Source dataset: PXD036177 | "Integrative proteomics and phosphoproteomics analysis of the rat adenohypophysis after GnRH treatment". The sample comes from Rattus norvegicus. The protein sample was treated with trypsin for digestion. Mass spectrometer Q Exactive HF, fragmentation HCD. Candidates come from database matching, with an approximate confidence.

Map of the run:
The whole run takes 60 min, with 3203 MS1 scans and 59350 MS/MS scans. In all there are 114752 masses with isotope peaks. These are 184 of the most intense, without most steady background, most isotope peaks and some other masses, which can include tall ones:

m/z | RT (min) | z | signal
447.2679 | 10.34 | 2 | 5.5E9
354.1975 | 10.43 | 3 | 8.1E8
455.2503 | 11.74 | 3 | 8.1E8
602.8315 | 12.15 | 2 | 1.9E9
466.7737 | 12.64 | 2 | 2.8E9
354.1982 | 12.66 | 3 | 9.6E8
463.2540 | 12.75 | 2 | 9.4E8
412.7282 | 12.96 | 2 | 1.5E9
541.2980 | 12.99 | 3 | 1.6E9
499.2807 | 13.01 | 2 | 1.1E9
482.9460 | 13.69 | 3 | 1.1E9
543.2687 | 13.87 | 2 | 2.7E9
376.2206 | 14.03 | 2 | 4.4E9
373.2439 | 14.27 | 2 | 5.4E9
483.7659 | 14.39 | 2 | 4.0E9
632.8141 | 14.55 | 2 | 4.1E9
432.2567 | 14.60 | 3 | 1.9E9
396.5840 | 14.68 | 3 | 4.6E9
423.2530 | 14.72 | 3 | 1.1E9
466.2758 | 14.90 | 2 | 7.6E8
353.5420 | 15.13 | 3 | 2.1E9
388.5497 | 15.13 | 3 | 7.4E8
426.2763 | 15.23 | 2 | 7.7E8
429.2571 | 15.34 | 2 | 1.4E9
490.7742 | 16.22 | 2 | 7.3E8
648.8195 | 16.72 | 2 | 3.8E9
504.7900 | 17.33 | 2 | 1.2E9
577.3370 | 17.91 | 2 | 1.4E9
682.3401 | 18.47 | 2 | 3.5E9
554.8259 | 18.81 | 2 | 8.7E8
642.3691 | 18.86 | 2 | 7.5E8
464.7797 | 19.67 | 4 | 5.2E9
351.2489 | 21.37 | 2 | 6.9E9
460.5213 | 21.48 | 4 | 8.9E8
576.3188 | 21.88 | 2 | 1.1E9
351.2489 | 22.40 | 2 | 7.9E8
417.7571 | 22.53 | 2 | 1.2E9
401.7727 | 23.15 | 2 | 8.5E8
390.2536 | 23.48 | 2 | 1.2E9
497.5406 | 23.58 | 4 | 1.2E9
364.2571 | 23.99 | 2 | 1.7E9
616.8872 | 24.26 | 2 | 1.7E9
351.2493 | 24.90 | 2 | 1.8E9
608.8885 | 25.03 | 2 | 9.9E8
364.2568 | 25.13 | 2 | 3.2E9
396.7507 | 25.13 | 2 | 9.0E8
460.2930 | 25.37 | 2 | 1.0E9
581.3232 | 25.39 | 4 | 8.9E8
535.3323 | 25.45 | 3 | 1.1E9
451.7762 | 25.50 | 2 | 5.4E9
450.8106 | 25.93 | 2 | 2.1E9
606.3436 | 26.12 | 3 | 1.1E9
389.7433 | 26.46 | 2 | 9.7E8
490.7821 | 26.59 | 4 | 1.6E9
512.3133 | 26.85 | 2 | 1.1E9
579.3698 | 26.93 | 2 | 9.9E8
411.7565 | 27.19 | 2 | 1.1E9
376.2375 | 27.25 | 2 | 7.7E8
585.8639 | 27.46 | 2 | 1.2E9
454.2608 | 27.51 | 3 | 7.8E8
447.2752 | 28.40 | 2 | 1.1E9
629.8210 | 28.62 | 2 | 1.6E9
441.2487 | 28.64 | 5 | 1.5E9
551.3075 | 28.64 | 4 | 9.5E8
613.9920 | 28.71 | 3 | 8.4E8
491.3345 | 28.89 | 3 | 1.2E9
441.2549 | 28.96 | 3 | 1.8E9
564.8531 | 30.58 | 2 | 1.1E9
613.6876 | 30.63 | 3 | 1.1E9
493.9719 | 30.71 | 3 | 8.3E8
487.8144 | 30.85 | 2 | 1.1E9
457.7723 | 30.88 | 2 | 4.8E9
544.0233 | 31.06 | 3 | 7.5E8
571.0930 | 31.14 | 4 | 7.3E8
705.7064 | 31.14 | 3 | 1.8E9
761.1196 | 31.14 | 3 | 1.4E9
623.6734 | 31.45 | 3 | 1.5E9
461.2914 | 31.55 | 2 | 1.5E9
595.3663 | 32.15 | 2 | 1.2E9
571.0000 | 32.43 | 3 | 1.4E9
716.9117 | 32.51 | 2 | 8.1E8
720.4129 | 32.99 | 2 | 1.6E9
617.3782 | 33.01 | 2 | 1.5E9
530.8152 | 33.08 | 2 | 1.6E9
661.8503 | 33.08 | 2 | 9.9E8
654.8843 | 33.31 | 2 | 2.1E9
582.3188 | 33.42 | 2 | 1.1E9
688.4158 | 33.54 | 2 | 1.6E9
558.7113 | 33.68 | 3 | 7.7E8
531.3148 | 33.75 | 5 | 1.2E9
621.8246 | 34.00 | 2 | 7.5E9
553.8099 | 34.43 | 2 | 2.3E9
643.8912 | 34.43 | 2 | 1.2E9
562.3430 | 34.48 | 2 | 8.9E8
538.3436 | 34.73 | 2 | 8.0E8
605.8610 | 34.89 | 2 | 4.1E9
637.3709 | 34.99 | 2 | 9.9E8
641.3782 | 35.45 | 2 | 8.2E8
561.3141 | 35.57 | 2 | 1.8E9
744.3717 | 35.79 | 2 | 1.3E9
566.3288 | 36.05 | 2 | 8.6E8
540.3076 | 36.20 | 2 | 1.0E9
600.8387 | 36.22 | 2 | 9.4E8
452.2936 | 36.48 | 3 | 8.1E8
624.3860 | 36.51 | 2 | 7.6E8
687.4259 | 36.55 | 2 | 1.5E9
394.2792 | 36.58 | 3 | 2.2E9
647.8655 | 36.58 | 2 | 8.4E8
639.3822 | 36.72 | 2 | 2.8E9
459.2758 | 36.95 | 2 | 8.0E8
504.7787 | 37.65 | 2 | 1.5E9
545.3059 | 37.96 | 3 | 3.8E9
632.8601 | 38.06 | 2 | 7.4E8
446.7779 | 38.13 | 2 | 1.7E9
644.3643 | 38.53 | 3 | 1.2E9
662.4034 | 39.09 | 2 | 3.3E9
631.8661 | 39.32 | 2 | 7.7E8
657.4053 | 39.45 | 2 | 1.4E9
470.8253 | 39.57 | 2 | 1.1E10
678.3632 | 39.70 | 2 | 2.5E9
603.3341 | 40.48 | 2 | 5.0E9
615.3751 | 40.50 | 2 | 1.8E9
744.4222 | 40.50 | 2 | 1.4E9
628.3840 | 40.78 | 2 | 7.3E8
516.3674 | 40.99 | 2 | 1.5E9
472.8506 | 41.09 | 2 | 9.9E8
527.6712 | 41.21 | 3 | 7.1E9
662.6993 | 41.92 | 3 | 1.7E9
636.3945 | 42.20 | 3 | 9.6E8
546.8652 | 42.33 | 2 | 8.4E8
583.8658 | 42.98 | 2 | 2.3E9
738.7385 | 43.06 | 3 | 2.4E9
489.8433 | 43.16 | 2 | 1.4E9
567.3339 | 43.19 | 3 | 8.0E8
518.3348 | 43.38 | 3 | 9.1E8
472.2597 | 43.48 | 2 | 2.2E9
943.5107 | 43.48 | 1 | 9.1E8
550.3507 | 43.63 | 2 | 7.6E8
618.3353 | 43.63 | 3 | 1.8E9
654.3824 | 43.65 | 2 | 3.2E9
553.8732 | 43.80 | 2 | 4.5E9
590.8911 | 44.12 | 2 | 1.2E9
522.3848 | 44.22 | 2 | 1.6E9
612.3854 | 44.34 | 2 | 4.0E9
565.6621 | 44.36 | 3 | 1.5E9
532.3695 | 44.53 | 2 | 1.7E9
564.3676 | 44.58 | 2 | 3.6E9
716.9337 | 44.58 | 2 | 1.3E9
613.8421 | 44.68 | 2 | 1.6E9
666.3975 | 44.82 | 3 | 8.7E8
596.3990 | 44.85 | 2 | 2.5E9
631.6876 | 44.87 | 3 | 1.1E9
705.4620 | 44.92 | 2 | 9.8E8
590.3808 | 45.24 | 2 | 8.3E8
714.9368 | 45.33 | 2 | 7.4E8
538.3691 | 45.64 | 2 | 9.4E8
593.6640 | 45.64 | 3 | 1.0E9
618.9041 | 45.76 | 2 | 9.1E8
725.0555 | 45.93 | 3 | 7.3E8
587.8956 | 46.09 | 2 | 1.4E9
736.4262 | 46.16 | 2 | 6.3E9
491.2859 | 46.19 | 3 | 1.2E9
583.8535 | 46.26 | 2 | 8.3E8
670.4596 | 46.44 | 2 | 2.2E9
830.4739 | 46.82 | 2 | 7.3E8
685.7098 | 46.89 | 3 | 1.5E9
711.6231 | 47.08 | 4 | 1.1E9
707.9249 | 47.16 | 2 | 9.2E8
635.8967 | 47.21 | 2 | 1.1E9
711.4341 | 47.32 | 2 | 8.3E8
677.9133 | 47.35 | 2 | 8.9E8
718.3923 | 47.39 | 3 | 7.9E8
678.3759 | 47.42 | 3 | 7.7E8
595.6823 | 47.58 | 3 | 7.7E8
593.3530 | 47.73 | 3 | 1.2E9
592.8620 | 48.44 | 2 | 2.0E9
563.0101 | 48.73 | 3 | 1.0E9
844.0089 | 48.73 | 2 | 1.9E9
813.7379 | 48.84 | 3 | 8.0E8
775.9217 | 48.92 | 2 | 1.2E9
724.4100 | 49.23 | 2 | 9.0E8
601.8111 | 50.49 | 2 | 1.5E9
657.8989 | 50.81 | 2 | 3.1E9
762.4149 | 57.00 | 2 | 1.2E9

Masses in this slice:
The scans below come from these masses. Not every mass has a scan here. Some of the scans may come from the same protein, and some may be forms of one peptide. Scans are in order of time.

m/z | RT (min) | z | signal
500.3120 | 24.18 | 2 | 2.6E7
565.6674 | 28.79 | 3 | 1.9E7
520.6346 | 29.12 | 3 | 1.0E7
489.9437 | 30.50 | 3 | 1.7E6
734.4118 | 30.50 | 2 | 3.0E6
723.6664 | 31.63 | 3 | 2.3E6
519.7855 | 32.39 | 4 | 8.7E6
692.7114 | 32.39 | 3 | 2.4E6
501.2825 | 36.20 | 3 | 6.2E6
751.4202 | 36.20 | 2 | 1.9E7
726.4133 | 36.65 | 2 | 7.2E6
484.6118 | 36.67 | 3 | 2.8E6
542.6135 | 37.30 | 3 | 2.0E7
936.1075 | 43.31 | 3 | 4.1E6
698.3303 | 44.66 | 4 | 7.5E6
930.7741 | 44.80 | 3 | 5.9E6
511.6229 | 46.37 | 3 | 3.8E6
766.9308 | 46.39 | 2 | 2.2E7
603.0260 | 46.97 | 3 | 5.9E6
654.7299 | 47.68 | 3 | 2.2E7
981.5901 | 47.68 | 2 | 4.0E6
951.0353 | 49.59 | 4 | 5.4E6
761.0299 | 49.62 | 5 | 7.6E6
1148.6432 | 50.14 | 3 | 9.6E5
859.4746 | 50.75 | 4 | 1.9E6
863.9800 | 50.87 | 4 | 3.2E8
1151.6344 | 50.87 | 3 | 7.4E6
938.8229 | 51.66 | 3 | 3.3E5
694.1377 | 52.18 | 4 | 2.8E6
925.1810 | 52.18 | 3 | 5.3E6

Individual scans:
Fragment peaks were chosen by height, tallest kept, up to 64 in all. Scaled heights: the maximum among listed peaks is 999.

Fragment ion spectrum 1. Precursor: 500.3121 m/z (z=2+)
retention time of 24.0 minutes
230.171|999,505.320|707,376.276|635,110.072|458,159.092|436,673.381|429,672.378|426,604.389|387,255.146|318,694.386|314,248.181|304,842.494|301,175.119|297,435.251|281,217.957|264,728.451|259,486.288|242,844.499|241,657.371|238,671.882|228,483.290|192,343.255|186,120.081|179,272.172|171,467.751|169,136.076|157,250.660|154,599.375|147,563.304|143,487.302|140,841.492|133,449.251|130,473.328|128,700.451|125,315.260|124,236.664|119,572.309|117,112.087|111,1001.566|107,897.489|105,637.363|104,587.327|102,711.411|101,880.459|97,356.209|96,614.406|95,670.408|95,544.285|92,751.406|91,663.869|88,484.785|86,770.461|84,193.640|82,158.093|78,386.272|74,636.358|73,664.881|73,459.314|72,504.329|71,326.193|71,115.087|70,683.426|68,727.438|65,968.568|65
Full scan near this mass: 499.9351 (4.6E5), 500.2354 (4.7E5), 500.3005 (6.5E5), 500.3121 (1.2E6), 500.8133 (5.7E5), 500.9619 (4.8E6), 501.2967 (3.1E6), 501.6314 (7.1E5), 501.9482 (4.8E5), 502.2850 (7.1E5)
Proposed sequence: [TMT6plex]-ILTGNPR [high, 98%]
Protein: Alpha-2 antiplasmin (Serpinf1, Q68G45)
Peak assignments: 175.119: y1 | 272.172: y2 | 544.285: y5 | 657.371: y6 | 343.255: b1 | 614.406: b4 | 728.451: b5 | 158.093: y1-NH3 | 255.146: y2-NH3 | 315.260: a1 | 112.087: imm(R-NH3) | 230.171: cleaved tag

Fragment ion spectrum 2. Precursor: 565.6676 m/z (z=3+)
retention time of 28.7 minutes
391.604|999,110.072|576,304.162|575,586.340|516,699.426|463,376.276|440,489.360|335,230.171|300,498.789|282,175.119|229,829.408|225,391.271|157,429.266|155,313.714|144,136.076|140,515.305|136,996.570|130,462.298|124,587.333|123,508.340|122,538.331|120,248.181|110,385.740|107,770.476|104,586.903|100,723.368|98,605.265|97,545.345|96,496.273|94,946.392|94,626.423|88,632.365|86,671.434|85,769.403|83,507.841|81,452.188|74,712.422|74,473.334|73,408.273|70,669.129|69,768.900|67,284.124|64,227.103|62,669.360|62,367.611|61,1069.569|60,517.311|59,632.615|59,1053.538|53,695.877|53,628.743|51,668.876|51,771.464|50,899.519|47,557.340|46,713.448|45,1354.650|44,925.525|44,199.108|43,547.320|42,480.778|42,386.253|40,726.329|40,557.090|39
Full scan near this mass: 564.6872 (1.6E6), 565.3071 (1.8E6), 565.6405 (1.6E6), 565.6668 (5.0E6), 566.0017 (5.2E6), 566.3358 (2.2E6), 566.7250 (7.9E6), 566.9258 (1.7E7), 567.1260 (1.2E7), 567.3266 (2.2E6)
Proposed sequence: [TMT6plex]-GVEAIPEGSHIK[TMT6plex] [high, 99%]
Protein: Mesoderm induction early response protein 1 (Mier1, A0A8I6A0V9)
Peak assignments: 376.276: y1 | 489.360: y2 | 626.423: y3 | 313.714: y3^2 | 713.448: y4 | 770.476: y5 | 385.740: y5^2 | 899.519: y6 | 996.570: y7 | 498.789: y7^2 | 515.305: b3 | 586.340: b4 | 699.426: b5 | 925.525: b7 | 1069.569: b9 | 671.434: a5 | 284.124: internal PEG | 110.072: imm(H) | 230.171: cleaved tag

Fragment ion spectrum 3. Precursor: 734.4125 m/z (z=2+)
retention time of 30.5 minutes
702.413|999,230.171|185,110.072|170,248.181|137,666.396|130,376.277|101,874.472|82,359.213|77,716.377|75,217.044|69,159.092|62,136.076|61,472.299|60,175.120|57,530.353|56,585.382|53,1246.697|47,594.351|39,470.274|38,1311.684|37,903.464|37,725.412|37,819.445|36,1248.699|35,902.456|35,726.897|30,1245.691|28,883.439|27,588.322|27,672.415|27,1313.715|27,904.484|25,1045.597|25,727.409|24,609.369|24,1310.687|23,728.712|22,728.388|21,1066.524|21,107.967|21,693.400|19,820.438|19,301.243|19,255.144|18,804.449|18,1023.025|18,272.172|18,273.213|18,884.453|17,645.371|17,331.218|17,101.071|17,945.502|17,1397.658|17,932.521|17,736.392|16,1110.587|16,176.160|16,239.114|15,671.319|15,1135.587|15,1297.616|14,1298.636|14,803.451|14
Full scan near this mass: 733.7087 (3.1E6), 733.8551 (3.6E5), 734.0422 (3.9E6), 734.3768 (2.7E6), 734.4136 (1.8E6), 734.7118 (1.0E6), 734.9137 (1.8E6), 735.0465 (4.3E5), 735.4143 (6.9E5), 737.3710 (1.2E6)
Proposed sequence: [TMT6plex]-ELLSSDAM[Oxidation]K[TMT6plex] [high, 99%]
Protein: Inositol polyphosphate-5-phosphatase A (Inpp5a, D3ZZX1)
Peak assignments: 376.277: y1 | 594.351: y3 | 883.439: y6 | 359.213: b1 | 472.299: b2 | 585.382: b3 | 672.415: b4 | 874.472: b6 | 530.353: y3-CH4SO | 819.445: y6-CH4SO | 932.521: y7-CH4SO | 331.218: a1 | 702.413: prec-CH4SO^2 | 725.412: prec-H2O^2 | 230.171: cleaved tag

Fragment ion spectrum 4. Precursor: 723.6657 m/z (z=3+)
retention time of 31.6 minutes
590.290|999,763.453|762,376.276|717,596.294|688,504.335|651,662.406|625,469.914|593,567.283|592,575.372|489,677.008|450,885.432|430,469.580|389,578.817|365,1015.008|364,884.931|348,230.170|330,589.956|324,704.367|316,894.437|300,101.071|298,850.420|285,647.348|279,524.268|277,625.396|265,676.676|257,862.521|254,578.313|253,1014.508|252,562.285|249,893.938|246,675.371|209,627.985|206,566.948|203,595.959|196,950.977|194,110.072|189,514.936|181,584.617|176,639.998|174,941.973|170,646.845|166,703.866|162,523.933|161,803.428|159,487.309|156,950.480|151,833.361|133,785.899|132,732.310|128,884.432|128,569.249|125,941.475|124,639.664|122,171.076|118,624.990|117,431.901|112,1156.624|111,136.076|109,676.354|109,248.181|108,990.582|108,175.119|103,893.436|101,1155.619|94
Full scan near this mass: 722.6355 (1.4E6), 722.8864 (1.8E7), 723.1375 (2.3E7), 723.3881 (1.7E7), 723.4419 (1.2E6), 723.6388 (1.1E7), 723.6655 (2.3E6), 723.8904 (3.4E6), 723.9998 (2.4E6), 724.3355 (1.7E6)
Proposed sequence: [TMT6plex]-MNSLQSEDTTTYYC[Carbamidomethyl]AR [fairly high, 90%]
Protein: Ig-like domain-containing protein (A0ABK0LCG6)
Peak assignments: 175.119: y1 | 569.249: y4 | 732.310: y5 | 833.361: y6 | 562.285: b3 | 675.371: b4 | 803.428: b5 | 101.071: imm(Q) | 136.076: imm(Y) | 230.170: cleaved tag
Likely also present: [TMT6plex]-RIPEEVSDHNYESIQVTSAQK[TMT6plex], 4+, precursor 722.89. Ions: 376.276: y1 | 504.335: y2 | 575.372: y3 | 662.406: y4 | 763.453: y5 | 862.521: y6 | 990.582: y7 | 1155.619: b8

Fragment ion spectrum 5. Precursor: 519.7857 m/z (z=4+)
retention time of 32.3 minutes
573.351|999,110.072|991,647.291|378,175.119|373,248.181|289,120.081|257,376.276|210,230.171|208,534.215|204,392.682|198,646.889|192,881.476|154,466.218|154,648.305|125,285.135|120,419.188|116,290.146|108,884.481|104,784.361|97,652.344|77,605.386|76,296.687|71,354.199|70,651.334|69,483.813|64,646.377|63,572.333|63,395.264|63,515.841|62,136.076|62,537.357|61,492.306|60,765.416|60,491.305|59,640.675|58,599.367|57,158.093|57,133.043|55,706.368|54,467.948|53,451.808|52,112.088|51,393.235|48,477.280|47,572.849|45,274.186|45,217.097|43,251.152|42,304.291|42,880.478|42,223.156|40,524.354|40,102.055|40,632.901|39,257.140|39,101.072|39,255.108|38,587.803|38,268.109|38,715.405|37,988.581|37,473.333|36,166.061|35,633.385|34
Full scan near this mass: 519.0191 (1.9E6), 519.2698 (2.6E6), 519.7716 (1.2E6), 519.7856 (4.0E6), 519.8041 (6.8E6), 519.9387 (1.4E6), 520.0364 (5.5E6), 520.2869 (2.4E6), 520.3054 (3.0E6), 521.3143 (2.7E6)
Proposed sequence: [TMT6plex]-K[TMT6plex]TTLQDFHLDEDR [high, 99%]
Protein: Alpha-2 antiplasmin (Serpinf1, Q68G45)
Peak assignments: 175.119: y1 | 290.146: y2 | 419.188: y3 | 534.215: y4 | 647.291: y5 | 784.361: y6 | 392.682: y6^2 | 466.218: y7^2 | 395.264: b3^2 | 451.808: b4^2 | 515.841: b5^2 | 573.351: b6^2 | 646.889: b7^2 | 715.405: b8^2 | 477.280: b8^3 | 158.093: y1-NH3 | 223.156: internal HL-CO | 251.152: internal HL | 257.140: internal FH-CO | 285.135: internal FH | 101.072: imm(Q) | 102.055: imm(E) | 110.072: imm(H) | 112.088: imm(R-NH3) | 120.081: imm(F) | 230.171: cleaved tag

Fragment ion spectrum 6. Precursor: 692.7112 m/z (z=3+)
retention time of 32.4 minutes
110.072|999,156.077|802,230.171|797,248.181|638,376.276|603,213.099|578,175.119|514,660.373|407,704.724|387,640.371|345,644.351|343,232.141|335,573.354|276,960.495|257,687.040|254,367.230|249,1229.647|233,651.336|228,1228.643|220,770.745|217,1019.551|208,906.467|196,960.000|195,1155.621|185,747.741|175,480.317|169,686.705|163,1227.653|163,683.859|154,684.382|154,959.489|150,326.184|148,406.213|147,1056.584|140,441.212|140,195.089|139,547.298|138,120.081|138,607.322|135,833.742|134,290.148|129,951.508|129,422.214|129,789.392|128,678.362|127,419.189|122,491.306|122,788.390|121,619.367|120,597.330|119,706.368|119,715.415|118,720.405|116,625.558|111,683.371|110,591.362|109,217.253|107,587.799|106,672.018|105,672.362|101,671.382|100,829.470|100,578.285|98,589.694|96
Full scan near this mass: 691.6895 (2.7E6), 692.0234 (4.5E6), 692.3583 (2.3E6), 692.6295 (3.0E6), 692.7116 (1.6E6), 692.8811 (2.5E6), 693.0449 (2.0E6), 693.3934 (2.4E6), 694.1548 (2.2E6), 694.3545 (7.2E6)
The same neutral mass as scan 5, in a different charge state and at about the same time. Recurring here: that scan's b6^2, b8^2, y1, y2 and y3.
Proposed sequence: [TMT6plex]-K[TMT6plex]TTLQDFHLDEDR [fairly high, 90%]
Protein: Alpha-2 antiplasmin (Serpinf1, Q68G45)
Peak assignments: 175.119: y1 | 290.148: y2 | 419.189: y3 | 573.354: b6^2 | 715.415: b8^2 | 829.470: b10^2 | 951.508: b12^2 | 686.705: prec-H2O^3 | 687.040: prec-NH3^3 | 110.072: imm(H) | 120.081: imm(F) | 230.171: cleaved tag

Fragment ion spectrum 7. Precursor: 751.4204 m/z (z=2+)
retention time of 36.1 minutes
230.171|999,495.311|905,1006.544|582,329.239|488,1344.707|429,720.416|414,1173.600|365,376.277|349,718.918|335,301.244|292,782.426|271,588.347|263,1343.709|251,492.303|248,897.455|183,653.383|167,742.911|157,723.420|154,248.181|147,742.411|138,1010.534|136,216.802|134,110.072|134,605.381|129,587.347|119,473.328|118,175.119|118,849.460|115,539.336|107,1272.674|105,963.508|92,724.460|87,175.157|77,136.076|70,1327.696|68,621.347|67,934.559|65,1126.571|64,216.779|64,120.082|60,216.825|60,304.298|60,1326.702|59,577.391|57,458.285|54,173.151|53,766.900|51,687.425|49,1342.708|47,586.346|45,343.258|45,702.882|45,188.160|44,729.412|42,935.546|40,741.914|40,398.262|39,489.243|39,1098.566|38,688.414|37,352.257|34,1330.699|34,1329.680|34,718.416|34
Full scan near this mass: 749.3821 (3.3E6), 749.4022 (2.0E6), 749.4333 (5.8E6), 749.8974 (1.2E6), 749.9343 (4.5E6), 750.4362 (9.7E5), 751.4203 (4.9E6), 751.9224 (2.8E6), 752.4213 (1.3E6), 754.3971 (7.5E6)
Proposed sequence: [TMT6plex]-VYLDENYK[TMT6plex] [high, 99%]
Protein: Inositol polyphosphate-5-phosphatase A (Inpp5a, D3ZZX1)
Peak assignments: 376.277: y1 | 539.336: y2 | 653.383: y3 | 782.426: y4 | 897.455: y5 | 1010.534: y6 | 1173.600: y7 | 329.239: b1 | 492.303: b2 | 605.381: b3 | 720.416: b4 | 849.460: b5 | 963.508: b6 | 1126.571: b7 | 301.244: a1 | 577.391: a3 | 1098.566: a7 | 742.411: prec-H2O^2 | 742.911: prec-NH3^2 | 136.076: imm(Y) | 230.171: cleaved tag

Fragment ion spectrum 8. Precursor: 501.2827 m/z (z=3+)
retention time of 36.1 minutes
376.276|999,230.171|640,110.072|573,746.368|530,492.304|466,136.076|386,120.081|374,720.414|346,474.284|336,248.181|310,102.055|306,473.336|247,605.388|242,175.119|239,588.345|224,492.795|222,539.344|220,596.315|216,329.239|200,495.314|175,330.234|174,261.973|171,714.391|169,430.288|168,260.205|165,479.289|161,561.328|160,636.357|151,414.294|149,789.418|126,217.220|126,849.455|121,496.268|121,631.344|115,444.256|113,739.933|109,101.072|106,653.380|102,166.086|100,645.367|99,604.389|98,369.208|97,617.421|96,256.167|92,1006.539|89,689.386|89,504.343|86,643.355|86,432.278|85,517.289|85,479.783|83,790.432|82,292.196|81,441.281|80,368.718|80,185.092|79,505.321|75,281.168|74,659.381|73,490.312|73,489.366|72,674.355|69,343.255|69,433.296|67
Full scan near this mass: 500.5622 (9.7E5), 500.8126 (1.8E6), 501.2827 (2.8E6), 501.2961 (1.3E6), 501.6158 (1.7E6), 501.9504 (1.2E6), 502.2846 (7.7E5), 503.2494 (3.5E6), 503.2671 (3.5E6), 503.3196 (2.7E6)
Same neutral mass as scan 7, in a different charge state and at about the same time. Recurring here: that scan's b1, b2, b3, b4, b5, y1, y2 and y3.
Proposed sequence: [TMT6plex]-VYLDENYK[TMT6plex] [high, 99%]
Protein: Inositol polyphosphate-5-phosphatase A (Inpp5a, D3ZZX1)
Peak assignments: 376.276: y1 | 539.344: y2 | 653.380: y3 | 329.239: b1 | 492.304: b2 | 605.388: b3 | 720.414: b4 | 849.455: b5 | 636.357: y3-NH3 | 102.055: imm(E) | 136.076: imm(Y) | 230.171: cleaved tag

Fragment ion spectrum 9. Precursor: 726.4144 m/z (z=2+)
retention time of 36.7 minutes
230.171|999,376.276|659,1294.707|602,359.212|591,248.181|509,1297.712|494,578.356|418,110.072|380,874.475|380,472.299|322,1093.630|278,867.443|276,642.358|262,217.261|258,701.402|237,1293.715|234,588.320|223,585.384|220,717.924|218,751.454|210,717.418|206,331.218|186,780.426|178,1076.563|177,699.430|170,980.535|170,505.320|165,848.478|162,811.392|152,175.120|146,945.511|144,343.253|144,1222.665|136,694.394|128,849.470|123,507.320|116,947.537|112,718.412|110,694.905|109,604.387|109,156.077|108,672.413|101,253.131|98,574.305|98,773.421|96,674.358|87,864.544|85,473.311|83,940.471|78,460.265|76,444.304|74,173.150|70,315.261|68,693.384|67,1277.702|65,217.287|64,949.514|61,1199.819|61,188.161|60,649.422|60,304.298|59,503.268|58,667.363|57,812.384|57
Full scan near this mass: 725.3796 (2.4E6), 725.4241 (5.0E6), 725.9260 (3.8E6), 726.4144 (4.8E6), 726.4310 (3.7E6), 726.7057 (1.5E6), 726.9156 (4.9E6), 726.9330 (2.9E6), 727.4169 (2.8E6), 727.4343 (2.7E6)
Relative to scan 3, this peptide measures about 16.00 Da lighter. Recurring here: that scan's b1, b2, b3, b4, b6 and y1. Shifted by that mass: scan 3's y3 to 578.356, y6 to 867.443.
Proposed sequence: [TMT6plex]-ELLSSDAMK[TMT6plex] [high, 99%]
Protein: Inositol polyphosphate-5-phosphatase A (Inpp5a, D3ZZX1)
Peak assignments: 376.276: y1 | 507.320: y2 | 578.356: y3 | 693.384: y4 | 780.426: y5 | 867.443: y6 | 980.535: y7 | 1093.630: y8 | 359.212: b1 | 472.299: b2 | 585.384: b3 | 672.413: b4 | 874.475: b6 | 945.511: b7 | 1076.563: b8 | 331.218: a1 | 444.304: a2 | 717.418: prec-H2O^2 | 230.171: cleaved tag | 717.924: prec-H2O^2 M+1

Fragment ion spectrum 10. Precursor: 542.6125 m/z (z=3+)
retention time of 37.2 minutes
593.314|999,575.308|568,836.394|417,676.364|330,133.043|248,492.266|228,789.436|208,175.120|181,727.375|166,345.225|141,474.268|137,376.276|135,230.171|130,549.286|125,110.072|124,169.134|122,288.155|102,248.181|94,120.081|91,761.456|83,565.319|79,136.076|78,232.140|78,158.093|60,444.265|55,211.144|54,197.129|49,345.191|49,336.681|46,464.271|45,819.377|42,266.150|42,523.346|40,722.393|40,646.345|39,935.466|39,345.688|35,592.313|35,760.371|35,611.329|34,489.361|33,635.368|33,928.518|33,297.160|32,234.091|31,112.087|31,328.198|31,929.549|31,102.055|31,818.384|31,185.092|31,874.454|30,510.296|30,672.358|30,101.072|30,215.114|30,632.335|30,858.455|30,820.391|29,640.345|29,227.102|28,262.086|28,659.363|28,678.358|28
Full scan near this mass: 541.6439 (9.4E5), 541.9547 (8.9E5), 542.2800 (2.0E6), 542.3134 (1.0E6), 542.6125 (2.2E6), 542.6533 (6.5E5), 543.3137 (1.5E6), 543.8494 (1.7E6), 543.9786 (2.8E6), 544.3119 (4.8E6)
Proposed sequence: no confident match

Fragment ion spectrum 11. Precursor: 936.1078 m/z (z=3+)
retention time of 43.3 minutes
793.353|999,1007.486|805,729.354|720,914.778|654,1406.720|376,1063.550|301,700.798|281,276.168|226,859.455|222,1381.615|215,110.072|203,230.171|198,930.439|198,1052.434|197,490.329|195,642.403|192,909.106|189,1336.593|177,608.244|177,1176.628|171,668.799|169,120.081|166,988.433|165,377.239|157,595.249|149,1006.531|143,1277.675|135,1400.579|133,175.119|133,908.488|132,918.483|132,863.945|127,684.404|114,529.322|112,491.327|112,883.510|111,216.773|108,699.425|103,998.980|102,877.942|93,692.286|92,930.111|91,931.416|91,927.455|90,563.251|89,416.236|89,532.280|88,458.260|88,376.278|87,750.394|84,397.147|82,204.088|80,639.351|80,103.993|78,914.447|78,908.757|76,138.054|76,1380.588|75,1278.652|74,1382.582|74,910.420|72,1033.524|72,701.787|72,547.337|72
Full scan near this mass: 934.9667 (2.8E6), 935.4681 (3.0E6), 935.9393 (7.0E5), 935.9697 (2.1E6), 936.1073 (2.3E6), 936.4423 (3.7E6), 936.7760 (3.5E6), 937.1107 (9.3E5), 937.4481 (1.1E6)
Proposed sequence: [TMT6plex]-GELLGC[Carbamidomethyl]FGLTEPNHGSDPGSM[Oxidation]ETR [high, 99%]
Protein: Glutaryl-CoA dehydrogenase, mitochondrial (Gcdh, A6IY64)
Peak assignments: 175.119: y1 | 276.168: y2 | 793.353: y7 | 1052.434: y10 | 595.249: y11^2 | 1400.579: y13 | 700.798: y13^2 | 416.236: b2 | 529.322: b3 | 642.403: b4 | 699.425: b5 | 859.455: b6 | 1006.531: b7 | 1063.550: b8 | 1176.628: b9 | 1277.675: b10 | 1406.720: b11 | 877.942: b14^2 | 1007.486: b17^2 | 729.354: y7-CH4SO | 931.416: y9-CH4SO | 988.433: y10-CH4SO | 563.251: y11-CH4SO^2 | 1336.593: y13-CH4SO | 1382.582: y13-H2O | 668.799: y13-CH4SO^2 | 692.286: y13-NH3^2 | 998.980: b17-NH3^2 | 914.778: prec-CH4SO^3 | 930.111: prec-H2O^3 | 930.439: prec-NH3^3 | 397.147: internal HGSD | 608.244: internal PNHGSD | 110.072: imm(H) | 120.081: imm(F) | 230.171: cleaved tag

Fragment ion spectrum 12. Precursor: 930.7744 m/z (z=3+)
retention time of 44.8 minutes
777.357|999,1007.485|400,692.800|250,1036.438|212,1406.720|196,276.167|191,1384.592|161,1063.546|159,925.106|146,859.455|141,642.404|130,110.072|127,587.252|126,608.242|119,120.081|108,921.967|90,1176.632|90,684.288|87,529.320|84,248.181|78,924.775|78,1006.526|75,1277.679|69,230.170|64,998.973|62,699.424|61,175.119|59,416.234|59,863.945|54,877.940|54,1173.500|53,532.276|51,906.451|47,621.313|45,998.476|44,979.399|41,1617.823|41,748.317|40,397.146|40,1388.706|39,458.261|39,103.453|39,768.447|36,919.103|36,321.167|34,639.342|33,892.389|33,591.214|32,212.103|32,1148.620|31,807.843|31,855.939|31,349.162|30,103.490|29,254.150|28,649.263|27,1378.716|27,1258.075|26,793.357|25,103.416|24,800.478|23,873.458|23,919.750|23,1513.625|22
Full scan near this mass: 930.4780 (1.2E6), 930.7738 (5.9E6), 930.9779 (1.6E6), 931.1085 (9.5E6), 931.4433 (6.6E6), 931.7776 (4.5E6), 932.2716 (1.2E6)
Relative to scan 11, this peptide measures about 16.00 Da lighter. Shared peaks include scan 11's b8, b9, b10, b11, b14^2, b17^2, y1 and y2. Shifted by that mass, divided by the ion's charge: that scan's y7 to 777.357, y10 to 1036.438, y11^2 to 587.252, y13 to 1384.592, y13^2 to 692.800.
Proposed sequence: [TMT6plex]-GELLGC[Carbamidomethyl]FGLTEPNHGSDPGSMETR [high, 99%]
Protein: Glutaryl-CoA dehydrogenase, mitochondrial (Gcdh, A6IY64)
Peak assignments: 175.119: y1 | 276.167: y2 | 777.357: y7 | 892.389: y8 | 1036.438: y10 | 1173.500: y11 | 587.252: y11^2 | 1384.592: y13 | 692.800: y13^2 | 1513.625: y14 | 807.843: y15^2 | 416.234: b2 | 529.320: b3 | 642.404: b4 | 699.424: b5 | 859.455: b6 | 1006.526: b7 | 1063.546: b8 | 1176.632: b9 | 1277.679: b10 | 1406.720: b11 | 1617.823: b13 | 877.940: b14^2 | 906.451: b15^2 | 1007.485: b17^2 | 1258.075: b22^2 | 684.288: y13-NH3^2 | 748.317: y14-H2O^2 | 1388.706: b11-H2O | 998.476: b17-H2O^2 | 998.973: b17-NH3^2 | 1378.716: a11 | 924.775: prec-H2O^3 | 925.106: prec-NH3^3 | 212.103: internal PN | 349.162: internal PNH | 397.146: internal HGSD | 608.242: internal PNHGSD | 110.072: imm(H) | 120.081: imm(F) | 230.170: cleaved tag

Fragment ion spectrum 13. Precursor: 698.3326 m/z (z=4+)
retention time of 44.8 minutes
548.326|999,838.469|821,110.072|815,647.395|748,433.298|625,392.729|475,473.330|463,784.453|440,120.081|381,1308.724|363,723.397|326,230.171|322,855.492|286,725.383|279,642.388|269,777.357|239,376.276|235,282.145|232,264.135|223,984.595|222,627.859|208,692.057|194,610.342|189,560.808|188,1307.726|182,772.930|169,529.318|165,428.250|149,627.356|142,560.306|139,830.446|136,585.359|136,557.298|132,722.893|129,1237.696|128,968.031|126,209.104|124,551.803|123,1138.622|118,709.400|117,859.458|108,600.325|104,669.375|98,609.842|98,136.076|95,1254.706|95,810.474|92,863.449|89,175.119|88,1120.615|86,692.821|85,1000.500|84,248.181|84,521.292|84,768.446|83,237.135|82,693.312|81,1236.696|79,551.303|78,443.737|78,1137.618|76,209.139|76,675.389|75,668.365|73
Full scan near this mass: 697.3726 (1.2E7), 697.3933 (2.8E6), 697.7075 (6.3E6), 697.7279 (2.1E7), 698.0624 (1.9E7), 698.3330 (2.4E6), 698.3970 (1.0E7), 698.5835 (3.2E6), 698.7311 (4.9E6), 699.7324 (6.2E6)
Same neutral mass as scan 12, at another charge and at about the same time. Shared peaks include scan 12's b3, b6, y1 and y7.
Proposed sequence: [TMT6plex]-GELLGC[Carbamidomethyl]FGLTEPNHGSDPGSMETR [low, 60%]
Protein: Glutaryl-CoA dehydrogenase, mitochondrial (Gcdh, A6IY64), if the peptide is right
Peak assignments: 175.119: y1 | 777.357: y7 | 529.318: b3 | 859.458: b6 | 110.072: imm(H) | 120.081: imm(F) | 230.171: cleaved tag

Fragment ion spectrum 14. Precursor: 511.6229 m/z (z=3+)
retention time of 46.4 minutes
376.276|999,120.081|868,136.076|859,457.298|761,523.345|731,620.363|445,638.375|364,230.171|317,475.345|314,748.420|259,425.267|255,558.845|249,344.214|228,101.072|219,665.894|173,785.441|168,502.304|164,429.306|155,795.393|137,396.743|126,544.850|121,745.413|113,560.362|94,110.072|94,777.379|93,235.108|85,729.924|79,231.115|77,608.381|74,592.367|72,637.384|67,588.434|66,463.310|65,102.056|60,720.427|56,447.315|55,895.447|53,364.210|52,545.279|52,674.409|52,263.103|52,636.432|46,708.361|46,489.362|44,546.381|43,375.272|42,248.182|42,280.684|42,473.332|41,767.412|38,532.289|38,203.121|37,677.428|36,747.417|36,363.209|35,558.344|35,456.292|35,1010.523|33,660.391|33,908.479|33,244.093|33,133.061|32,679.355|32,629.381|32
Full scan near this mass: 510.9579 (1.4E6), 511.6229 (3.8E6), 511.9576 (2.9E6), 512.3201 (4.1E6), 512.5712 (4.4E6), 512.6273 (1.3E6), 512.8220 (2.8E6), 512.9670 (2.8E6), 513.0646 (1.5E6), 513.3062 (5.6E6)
Proposed sequence: [TMT6plex]-NIYQFDFK[TMT6plex] [high, 99%]
Protein: Inositol polyphosphate-5-phosphatase A (Inpp5a, D3ZZX1)
Peak assignments: 376.276: y1 | 523.345: y2 | 638.375: y3 | 785.441: y4 | 344.214: b1 | 457.298: b2 | 620.363: b3 | 748.420: b4 | 1010.523: b6 | 429.306: a2 | 592.367: a3 | 720.427: a4 | 235.108: internal FD-CO | 263.103: internal FD | 101.072: imm(Q) | 120.081: imm(F) | 136.076: imm(Y) | 230.171: cleaved tag

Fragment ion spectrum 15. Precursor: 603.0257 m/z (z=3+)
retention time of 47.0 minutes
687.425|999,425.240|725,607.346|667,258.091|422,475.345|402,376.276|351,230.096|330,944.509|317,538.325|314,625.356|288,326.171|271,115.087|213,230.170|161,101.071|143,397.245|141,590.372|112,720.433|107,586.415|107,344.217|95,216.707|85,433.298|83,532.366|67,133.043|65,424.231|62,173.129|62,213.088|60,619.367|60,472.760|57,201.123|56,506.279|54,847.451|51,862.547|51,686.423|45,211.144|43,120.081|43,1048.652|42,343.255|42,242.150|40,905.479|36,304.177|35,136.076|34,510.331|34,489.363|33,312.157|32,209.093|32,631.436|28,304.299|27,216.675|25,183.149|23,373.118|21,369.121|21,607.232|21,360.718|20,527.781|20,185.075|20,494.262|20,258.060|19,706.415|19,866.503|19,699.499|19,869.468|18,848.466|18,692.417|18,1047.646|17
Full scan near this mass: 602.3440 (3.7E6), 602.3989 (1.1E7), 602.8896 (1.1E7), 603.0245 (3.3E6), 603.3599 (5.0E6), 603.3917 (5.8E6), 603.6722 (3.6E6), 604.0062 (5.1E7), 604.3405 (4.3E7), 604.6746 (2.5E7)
Proposed sequence: [TMT6plex]-ISSAESTISAVVGK[TMT6plex] [fairly high, 90%]
Protein: WD repeat-containing protein 19 (Wdr19, F1LV01)
Peak assignments: 376.276: y1 | 433.298: y2 | 532.366: y3 | 631.436: y4 | 343.255: b1 | 905.479: b7 | 230.170: cleaved tag

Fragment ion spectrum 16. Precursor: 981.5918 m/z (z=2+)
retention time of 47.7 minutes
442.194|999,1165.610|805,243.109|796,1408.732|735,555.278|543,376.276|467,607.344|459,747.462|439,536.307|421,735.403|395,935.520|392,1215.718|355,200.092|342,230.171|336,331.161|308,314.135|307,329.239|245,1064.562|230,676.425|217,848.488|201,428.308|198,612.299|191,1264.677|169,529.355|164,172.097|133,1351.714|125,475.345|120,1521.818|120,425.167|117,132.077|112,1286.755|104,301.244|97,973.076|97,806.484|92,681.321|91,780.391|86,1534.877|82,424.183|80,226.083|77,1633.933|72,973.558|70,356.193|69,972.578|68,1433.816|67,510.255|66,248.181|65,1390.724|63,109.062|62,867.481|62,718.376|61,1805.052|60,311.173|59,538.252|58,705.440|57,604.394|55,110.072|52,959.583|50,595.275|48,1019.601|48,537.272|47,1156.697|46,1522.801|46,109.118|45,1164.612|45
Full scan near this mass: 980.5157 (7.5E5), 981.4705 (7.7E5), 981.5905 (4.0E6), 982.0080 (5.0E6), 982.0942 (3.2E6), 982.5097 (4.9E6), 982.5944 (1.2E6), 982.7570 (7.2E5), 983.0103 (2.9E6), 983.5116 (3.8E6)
Proposed sequence: [TMT6plex]-VVTFAPVNVTTEVK[TMT6plex] [high, 99%]
Protein: Elongation factor 1-alpha 1 (Eef1a1, P62630)
Peak assignments: 376.276: y1 | 475.345: y2 | 604.394: y3 | 705.440: y4 | 806.484: y5 | 1019.601: y7 | 1215.718: y9 | 1286.755: y10 | 1433.816: y11 | 1534.877: y12 | 1633.933: y13 | 329.239: b1 | 428.308: b2 | 529.355: b3 | 676.425: b4 | 747.462: b5 | 1156.697: b9 | 301.244: a1 | 972.578: prec-H2O^2 | 973.076: prec-NH3^2 | 311.173: internal PVN | 230.171: cleaved tag

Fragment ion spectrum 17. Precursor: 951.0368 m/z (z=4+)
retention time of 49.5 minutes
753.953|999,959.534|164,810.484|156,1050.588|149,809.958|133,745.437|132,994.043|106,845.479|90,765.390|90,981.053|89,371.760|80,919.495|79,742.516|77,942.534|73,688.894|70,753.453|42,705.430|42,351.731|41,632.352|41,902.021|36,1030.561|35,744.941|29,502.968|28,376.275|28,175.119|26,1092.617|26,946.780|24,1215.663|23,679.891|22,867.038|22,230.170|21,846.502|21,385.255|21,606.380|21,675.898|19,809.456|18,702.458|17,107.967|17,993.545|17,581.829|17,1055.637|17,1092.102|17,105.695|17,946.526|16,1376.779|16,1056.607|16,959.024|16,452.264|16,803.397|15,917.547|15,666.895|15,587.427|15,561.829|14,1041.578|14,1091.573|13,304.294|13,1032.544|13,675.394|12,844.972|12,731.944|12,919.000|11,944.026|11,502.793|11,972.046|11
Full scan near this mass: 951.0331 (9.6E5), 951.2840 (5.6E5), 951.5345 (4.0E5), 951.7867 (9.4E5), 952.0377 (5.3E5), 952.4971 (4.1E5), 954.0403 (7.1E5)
Proposed sequence: [TMT6plex]-K[TMT6plex]DGSASGTTLLEALDC[Trioxidation]ILPPTRPTDK[TMT6plex]PLR [fairly high, 90%]
Protein: Elongation factor 1-alpha 1 (Eef1a1, P62630)
Peak assignments: 175.119: y1 | 385.255: y3 | 742.516: y4 | 371.760: y4^2 | 1055.637: y7 | 606.380: y8^2 | 705.430: y10^2 | 753.953: y11^2 | 502.968: y11^3 | 810.484: y12^2 | 867.038: y13^2 | 942.534: y14^2 | 1092.102: y17^2 | 587.427: b1 | 702.458: b2 | 351.731: b2^2 | 846.502: b4 | 917.547: b5 | 502.793: b6^2 | 581.829: b8^2 | 632.352: b9^2 | 1376.779: b10 | 688.894: b10^2 | 745.437: b11^2 | 809.958: b12^2 | 845.479: b13^2 | 902.021: b14^2 | 959.534: b15^2 | 1091.573: b17^2 | 744.941: y11-H2O^2 | 679.891: b10-H2O^2 | 946.526: prec-H2O^4 | 946.780: prec-NH3^4 | 452.264: internal PPTR | 230.170: cleaved tag

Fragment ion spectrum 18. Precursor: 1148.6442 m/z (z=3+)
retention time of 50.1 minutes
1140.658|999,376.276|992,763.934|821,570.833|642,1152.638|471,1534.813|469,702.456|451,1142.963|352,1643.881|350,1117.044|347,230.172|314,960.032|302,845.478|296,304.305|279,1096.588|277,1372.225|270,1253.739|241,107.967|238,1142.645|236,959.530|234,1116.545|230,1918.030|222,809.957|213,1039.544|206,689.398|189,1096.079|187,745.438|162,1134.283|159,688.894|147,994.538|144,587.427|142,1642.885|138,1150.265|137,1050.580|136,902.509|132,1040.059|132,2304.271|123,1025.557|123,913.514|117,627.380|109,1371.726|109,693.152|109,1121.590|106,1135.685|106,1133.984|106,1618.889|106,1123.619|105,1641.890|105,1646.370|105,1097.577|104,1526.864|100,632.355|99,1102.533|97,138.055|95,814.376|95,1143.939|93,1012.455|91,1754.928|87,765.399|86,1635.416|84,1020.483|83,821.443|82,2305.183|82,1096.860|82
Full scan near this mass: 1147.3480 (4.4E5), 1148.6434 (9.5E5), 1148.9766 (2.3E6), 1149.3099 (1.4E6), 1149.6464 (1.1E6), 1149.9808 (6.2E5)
Compared with scan 17, the neutral mass is about 357.21 Da lighter. Recurring here: that scan's b1, b2, b9^2, b10^2, b11^2, b12^2, b13^2 and b15^2. Shifted by that mass, divided by the ion's charge: scan 17's y14^2 to 763.934 (y11^2 here), y17^2 to 913.514 (y14^2 here).
Proposed sequence: [TMT6plex]-K[TMT6plex]DGSASGTTLLEALDC[Carbamidomethyl]ILPPTRPTDK[TMT6plex] [high, 99%]
Protein: Elongation factor 1-alpha 1 (Eef1a1, P62630)
Peak assignments: 376.276: y1 | 689.398: y4 | 1140.658: y8 | 570.833: y8^2 | 1253.739: y9 | 627.380: y9^2 | 1526.864: y11 | 763.934: y11^2 | 1641.890: y12 | 821.443: y12^2 | 913.514: y14^2 | 1371.726: y24^2 | 587.427: b1 | 702.456: b2 | 632.355: b9^2 | 688.894: b10^2 | 745.438: b11^2 | 1618.889: b12 | 809.957: b12^2 | 845.478: b13^2 | 1918.030: b15 | 959.530: b15^2 | 1039.544: b16^2 | 1096.079: b17^2 | 2304.271: b18 | 1152.638: b18^2 | 1534.813: b25^2 | 1123.619: y8-NH3 | 1025.557: y16-H2O^2 | 1142.645: prec-H2O^3 | 1142.963: prec-NH3^3 | 230.172: cleaved tag | 960.032: b15^2 M+1 | 1096.588: b17^2 M+1 | 1372.225: y24^2 M+1 | 1642.885: y12 M+1

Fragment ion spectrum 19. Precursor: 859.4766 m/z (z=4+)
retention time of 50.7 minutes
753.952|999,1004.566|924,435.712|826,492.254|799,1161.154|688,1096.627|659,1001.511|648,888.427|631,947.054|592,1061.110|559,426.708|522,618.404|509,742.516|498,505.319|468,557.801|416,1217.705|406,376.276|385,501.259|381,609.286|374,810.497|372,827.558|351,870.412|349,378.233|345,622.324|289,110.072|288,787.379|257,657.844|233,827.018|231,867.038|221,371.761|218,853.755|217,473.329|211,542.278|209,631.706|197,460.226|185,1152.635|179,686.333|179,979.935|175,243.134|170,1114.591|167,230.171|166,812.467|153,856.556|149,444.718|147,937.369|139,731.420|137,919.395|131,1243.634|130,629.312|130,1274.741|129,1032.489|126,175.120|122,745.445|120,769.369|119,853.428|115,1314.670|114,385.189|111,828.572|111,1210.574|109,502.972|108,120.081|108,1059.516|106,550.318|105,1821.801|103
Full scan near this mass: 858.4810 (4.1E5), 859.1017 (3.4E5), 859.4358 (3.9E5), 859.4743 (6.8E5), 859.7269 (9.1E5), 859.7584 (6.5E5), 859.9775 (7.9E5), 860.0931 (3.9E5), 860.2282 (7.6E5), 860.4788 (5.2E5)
Proposed sequence: [TMT6plex]-DGS[Dehydrated]ASGTTLLEALDC[Carbamidomethyl]ILPPTRPTDK[TMT6plex]PLR [low, 40%]; else [TMT6plex]-D[Dehydrated]GSASGTTLLEALDC[Carbamidomethyl]ILPPTRPTDK[TMT6plex]PLR [very low, 30%]; else [TMT6plex]-DGSAS[Dehydrated]GTTLLEALDC[Carbamidomethyl]ILPPTRPTDK[TMT6plex]PLR [very low, 10%]; else [TMT6plex]-DGSASGT[Dehydrated]TLLEALDC[Carbamidomethyl]ILPPTRPTDK[TMT6plex]PLR [very low, 5%]
Too few site-determining ions to place the modification firmly.
Protein: Elongation factor 1-alpha 1 (Eef1a1, P62630)
Peak assignments, assuming the first: 175.120: y1 | 742.516: y4 | 371.761: y4^2 | 753.952: y11^2 | 502.972: y11^3 | 810.497: y12^2 | 867.038: y13^2 | 947.054: y14^2 | 631.706: y14^3 | 1004.566: y15^2 | 1061.110: y16^2 | 1096.627: y17^2 | 731.420: y17^3 | 1161.154: y18^2 | 542.278: b4 | 629.312: b5 | 686.333: b6 | 787.379: b7 | 888.427: b8 | 1001.511: b9 | 1114.591: b10 | 1243.634: b11 | 1314.670: b12 | 745.445: y11-NH3^2 | 1152.635: y18-NH3^2 | 769.369: b7-H2O | 870.412: b8-H2O | 243.134: internal LE | 230.171: cleaved tag

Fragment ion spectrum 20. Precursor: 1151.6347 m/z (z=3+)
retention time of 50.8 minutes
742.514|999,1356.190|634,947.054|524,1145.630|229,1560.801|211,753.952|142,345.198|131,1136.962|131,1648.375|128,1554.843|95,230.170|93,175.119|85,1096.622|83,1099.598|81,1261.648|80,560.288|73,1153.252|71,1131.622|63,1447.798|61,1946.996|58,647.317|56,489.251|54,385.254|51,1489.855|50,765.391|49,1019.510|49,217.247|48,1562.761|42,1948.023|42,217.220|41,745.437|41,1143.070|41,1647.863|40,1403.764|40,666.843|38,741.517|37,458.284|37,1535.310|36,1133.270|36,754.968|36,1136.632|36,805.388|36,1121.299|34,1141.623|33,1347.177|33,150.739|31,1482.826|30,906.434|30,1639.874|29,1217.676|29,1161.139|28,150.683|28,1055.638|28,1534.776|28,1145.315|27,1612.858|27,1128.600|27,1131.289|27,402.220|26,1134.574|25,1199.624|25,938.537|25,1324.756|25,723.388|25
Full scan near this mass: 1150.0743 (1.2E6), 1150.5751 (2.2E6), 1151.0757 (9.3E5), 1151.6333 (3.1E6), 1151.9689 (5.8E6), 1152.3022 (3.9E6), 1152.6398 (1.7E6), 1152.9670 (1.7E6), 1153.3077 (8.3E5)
Compared with scan 17, the neutral mass is about 348.24 Da lighter. Recurring here: that scan's y1, y3, y4, y7 and y11^2.
Proposed sequence: [TMT6plex]-DGSASGTTLLEALDC[Carbamidomethyl]ILPPTRPTDK[TMT6plex]PLR [high, 99%]
Protein: Elongation factor 1-alpha 1 (Eef1a1, P62630)
Peak assignments: 175.119: y1 | 385.254: y3 | 742.514: y4 | 1055.638: y7 | 753.952: y11^2 | 947.054: y14^2 | 1096.622: y17^2 | 1161.139: y18^2 | 1217.676: y19^2 | 1324.756: y21^2 | 1482.826: y25^2 | 1554.843: y27^2 | 345.198: b1 | 402.220: b2 | 489.251: b3 | 560.288: b4 | 647.317: b5 | 805.388: b7 | 906.434: b8 | 1019.510: b9 | 1261.648: b11 | 1560.801: b14 | 1946.996: b17 | 1199.624: b21^2 | 1356.190: b24^2 | 1639.874: b27^2 | 1489.855: y11-NH3 | 745.437: y11-NH3^2 | 938.537: y14-NH3^2 | 1347.177: b24-H2O^2 | 1145.630: prec-H2O^3 | 230.170: cleaved tag

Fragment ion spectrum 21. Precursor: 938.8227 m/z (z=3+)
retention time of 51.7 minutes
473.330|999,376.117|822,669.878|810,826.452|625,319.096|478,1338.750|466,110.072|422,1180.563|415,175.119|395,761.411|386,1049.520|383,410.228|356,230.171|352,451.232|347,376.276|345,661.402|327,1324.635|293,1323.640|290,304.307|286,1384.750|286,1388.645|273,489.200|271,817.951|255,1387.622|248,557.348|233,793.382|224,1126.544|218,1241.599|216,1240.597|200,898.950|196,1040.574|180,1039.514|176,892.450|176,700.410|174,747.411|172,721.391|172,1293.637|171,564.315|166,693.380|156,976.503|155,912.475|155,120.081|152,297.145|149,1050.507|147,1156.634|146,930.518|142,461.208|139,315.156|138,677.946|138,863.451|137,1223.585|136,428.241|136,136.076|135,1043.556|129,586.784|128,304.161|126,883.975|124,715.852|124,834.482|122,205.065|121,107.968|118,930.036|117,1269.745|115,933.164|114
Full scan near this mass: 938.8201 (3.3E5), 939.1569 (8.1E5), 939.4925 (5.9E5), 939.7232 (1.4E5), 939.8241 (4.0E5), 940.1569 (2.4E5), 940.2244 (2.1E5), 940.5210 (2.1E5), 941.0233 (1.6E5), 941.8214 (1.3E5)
Proposed sequence: [TMT6plex]-DELLTNQLIDHLMGESDGMPK[TMT6plex] [high, 99%]
Protein: WD repeat-containing protein 19 (Wdr19, F1LV01)
Peak assignments: 376.276: y1 | 473.330: y2 | 863.451: y6 | 1049.520: y8 | 1180.563: y9 | 1293.637: y10 | 715.852: y11^2 | 700.410: b4 | 1043.556: b7 | 1156.634: b8 | 1269.745: b9 | 1384.750: b10 | 761.411: b11^2 | 817.951: b12^2 | 976.503: b15^2 | 110.072: imm(H) | 230.171: cleaved tag

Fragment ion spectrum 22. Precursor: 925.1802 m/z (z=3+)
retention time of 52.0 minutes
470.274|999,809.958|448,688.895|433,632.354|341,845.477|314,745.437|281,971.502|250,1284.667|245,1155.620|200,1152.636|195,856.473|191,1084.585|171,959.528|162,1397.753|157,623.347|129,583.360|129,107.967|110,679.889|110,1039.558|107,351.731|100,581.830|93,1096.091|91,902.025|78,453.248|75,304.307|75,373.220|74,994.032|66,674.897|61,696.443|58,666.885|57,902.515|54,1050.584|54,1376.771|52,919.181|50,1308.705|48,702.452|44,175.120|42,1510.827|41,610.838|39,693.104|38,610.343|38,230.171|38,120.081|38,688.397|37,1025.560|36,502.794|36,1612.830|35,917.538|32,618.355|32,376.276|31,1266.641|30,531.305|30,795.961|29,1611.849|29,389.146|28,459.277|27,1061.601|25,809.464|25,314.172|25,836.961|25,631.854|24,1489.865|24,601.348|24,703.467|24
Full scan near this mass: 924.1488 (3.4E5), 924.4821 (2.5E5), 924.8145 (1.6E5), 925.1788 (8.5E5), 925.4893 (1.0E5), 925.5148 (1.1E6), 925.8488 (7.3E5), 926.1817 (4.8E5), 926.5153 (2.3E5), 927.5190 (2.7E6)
Compared with scan 18, this peptide measures about 670.39 Da lighter. The peaks in common include scan 18's b10^2, b11^2, b12^2, b13^2, b15^2, b16^2, b17^2 and b18^2. Shifted by that mass: that scan's y8 to 470.274 (y4 here), y9 to 583.360 (y5 here), y11 to 856.473 (y7 here), y12 to 971.502 (y8 here).
Proposed sequence: [TMT6plex]-K[TMT6plex]DGSASGTTLLEALDC[Carbamidomethyl]ILPPTR [high, 99%]
Protein: Elongation factor 1-alpha 1 (Eef1a1, P62630)
Peak assignments: 175.120: y1 | 373.220: y3 | 470.274: y4 | 583.360: y5 | 696.443: y6 | 856.473: y7 | 971.502: y8 | 1084.585: y9 | 1155.620: y10 | 1284.667: y11 | 1397.753: y12 | 1510.827: y13 | 702.452: b2 | 351.731: b2^2 | 917.538: b5 | 459.277: b5^2 | 502.794: b6^2 | 1061.601: b7 | 531.305: b7^2 | 581.830: b8^2 | 632.354: b9^2 | 1376.771: b10 | 688.895: b10^2 | 1489.865: b11 | 745.437: b11^2 | 809.958: b12^2 | 845.477: b13^2 | 902.025: b14^2 | 959.528: b15^2 | 1039.558: b16^2 | 1096.091: b17^2 | 1152.636: b18^2 | 453.248: y4-NH3 | 1266.641: y11-H2O | 623.347: b9-H2O^2 | 679.889: b10-H2O^2 | 836.961: b13-NH3^2 | 919.181: prec-H2O^3 | 314.172: internal LEA | 230.171: cleaved tag

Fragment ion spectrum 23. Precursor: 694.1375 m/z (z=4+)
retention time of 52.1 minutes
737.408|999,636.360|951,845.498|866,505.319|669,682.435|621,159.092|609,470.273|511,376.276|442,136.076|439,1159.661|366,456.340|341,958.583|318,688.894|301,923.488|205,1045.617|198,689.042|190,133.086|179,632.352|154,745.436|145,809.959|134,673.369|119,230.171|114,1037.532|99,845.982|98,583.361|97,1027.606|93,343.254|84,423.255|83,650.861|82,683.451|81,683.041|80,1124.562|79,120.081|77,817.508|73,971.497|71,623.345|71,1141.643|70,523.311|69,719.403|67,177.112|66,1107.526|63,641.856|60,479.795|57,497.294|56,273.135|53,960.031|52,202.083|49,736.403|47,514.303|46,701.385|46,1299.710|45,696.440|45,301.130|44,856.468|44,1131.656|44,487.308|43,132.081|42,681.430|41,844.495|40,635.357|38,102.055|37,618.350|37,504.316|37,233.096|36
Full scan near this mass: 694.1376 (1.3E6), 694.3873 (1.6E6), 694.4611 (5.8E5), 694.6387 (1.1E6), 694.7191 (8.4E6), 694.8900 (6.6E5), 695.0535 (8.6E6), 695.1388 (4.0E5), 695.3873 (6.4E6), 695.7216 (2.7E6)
Same neutral mass as scan 22, in a different charge state and at about the same time. Shared peaks include that scan's b10^2, b11^2, b12^2, y4, y5, y6, y7 and y8.
Proposed sequence: [TMT6plex]-K[TMT6plex]DGSASGTTLLEALDC[Carbamidomethyl]ILPPTR [fairly high, 90%]
Protein: Elongation factor 1-alpha 1 (Eef1a1, P62630)
Peak assignments: 470.273: y4 | 583.361: y5 | 696.440: y6 | 856.468: y7 | 971.497: y8 | 632.352: b9^2 | 688.894: b10^2 | 745.436: b11^2 | 809.959: b12^2 | 623.345: b9-H2O^2 | 102.055: imm(E) | 230.171: cleaved tag

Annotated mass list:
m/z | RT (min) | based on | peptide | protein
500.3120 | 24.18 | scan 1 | [TMT6plex]-ILTGNPR | Serpinf1
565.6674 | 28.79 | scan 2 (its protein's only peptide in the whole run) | [TMT6plex]-GVEAIPEGSHIK[TMT6plex] | Mier1 (rests on one peptide)
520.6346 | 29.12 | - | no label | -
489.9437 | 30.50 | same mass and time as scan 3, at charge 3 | [TMT6plex]-ELLSSDAM[Oxidation]K[TMT6plex] | Inpp5a
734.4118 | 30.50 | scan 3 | [TMT6plex]-ELLSSDAM[Oxidation]K[TMT6plex] | Inpp5a
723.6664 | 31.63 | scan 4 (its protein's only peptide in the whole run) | [TMT6plex]-MNSLQSEDTTTYYC[Carbamidomethyl]AR | Ig-like domain-containing protein (A0ABK0LCG6) (rests on one peptide)
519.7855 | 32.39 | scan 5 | [TMT6plex]-K[TMT6plex]TTLQDFHLDEDR | Serpinf1
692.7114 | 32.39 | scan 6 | [TMT6plex]-K[TMT6plex]TTLQDFHLDEDR | Serpinf1
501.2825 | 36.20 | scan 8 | [TMT6plex]-VYLDENYK[TMT6plex] | Inpp5a
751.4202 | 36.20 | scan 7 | [TMT6plex]-VYLDENYK[TMT6plex] | Inpp5a
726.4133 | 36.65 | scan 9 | [TMT6plex]-ELLSSDAMK[TMT6plex] | Inpp5a
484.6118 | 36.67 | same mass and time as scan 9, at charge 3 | [TMT6plex]-ELLSSDAMK[TMT6plex] | Inpp5a
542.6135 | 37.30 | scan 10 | no label | -
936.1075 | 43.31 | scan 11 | [TMT6plex]-GELLGC[Carbamidomethyl]FGLTEPNHGSDPGSM[Oxidation]ETR | Gcdh
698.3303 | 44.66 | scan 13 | [TMT6plex]-GELLGC[Carbamidomethyl]FGLTEPNHGSDPGSMETR (uncertain) | Gcdh, if the peptide is right
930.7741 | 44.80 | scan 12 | [TMT6plex]-GELLGC[Carbamidomethyl]FGLTEPNHGSDPGSMETR | Gcdh
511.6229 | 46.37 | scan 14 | [TMT6plex]-NIYQFDFK[TMT6plex] | Inpp5a
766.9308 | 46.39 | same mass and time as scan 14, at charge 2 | [TMT6plex]-NIYQFDFK[TMT6plex] | Inpp5a
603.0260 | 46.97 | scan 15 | [TMT6plex]-ISSAESTISAVVGK[TMT6plex] | Wdr19
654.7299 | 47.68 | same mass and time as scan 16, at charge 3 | [TMT6plex]-VVTFAPVNVTTEVK[TMT6plex] | Eef1a1
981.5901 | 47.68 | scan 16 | [TMT6plex]-VVTFAPVNVTTEVK[TMT6plex] | Eef1a1
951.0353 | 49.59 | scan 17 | [TMT6plex]-K[TMT6plex]DGSASGTTLLEALDC[Trioxidation]ILPPTRPTDK[TMT6plex]PLR | Eef1a1
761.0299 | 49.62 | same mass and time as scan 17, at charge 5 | [TMT6plex]-K[TMT6plex]DGSASGTTLLEALDC[Trioxidation]ILPPTRPTDK[TMT6plex]PLR | Eef1a1
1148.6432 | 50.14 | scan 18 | [TMT6plex]-K[TMT6plex]DGSASGTTLLEALDC[Carbamidomethyl]ILPPTRPTDK[TMT6plex] | Eef1a1
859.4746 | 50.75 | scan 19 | [TMT6plex]-DGS[Dehydrated]ASGTTLLEALDC[Carbamidomethyl]ILPPTRPTDK[TMT6plex]PLR (site uncertain) | Eef1a1
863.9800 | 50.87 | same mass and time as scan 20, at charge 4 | [TMT6plex]-DGSASGTTLLEALDC[Carbamidomethyl]ILPPTRPTDK[TMT6plex]PLR | Eef1a1
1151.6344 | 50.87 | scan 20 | [TMT6plex]-DGSASGTTLLEALDC[Carbamidomethyl]ILPPTRPTDK[TMT6plex]PLR | Eef1a1
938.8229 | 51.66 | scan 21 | [TMT6plex]-DELLTNQLIDHLMGESDGMPK[TMT6plex] | Wdr19
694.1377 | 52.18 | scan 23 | [TMT6plex]-K[TMT6plex]DGSASGTTLLEALDC[Carbamidomethyl]ILPPTR | Eef1a1
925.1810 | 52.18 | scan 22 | [TMT6plex]-K[TMT6plex]DGSASGTTLLEALDC[Carbamidomethyl]ILPPTR | Eef1a1

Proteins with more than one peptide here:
- Scans 1, 5 and 6: 2 peptides of Alpha-2 antiplasmin (Serpinf1, Q68G45). These scans cover residues 168-174 and 225-237 of its 418 residues.
- Scans 3, 7, 8, 9 and 14: 3 peptides of Inositol polyphosphate-5-phosphatase A (Inpp5a, D3ZZX1). These scans cover residues 74-82, 89-96 and 116-123 of its 412 residues.
- Scans 15 and 21: 2 peptides of WD repeat-containing protein 19 (Wdr19, F1LV01). These scans cover residues 195-208 and 1067-1087 of its 1341 residues.
- Scans 16, 17, 18, 19, 20, 22 and 23: 5 peptides of Elongation factor 1-alpha 1 (Eef1a1, P62630). These scans cover residues 219-247 and 277-290 of its 462 residues.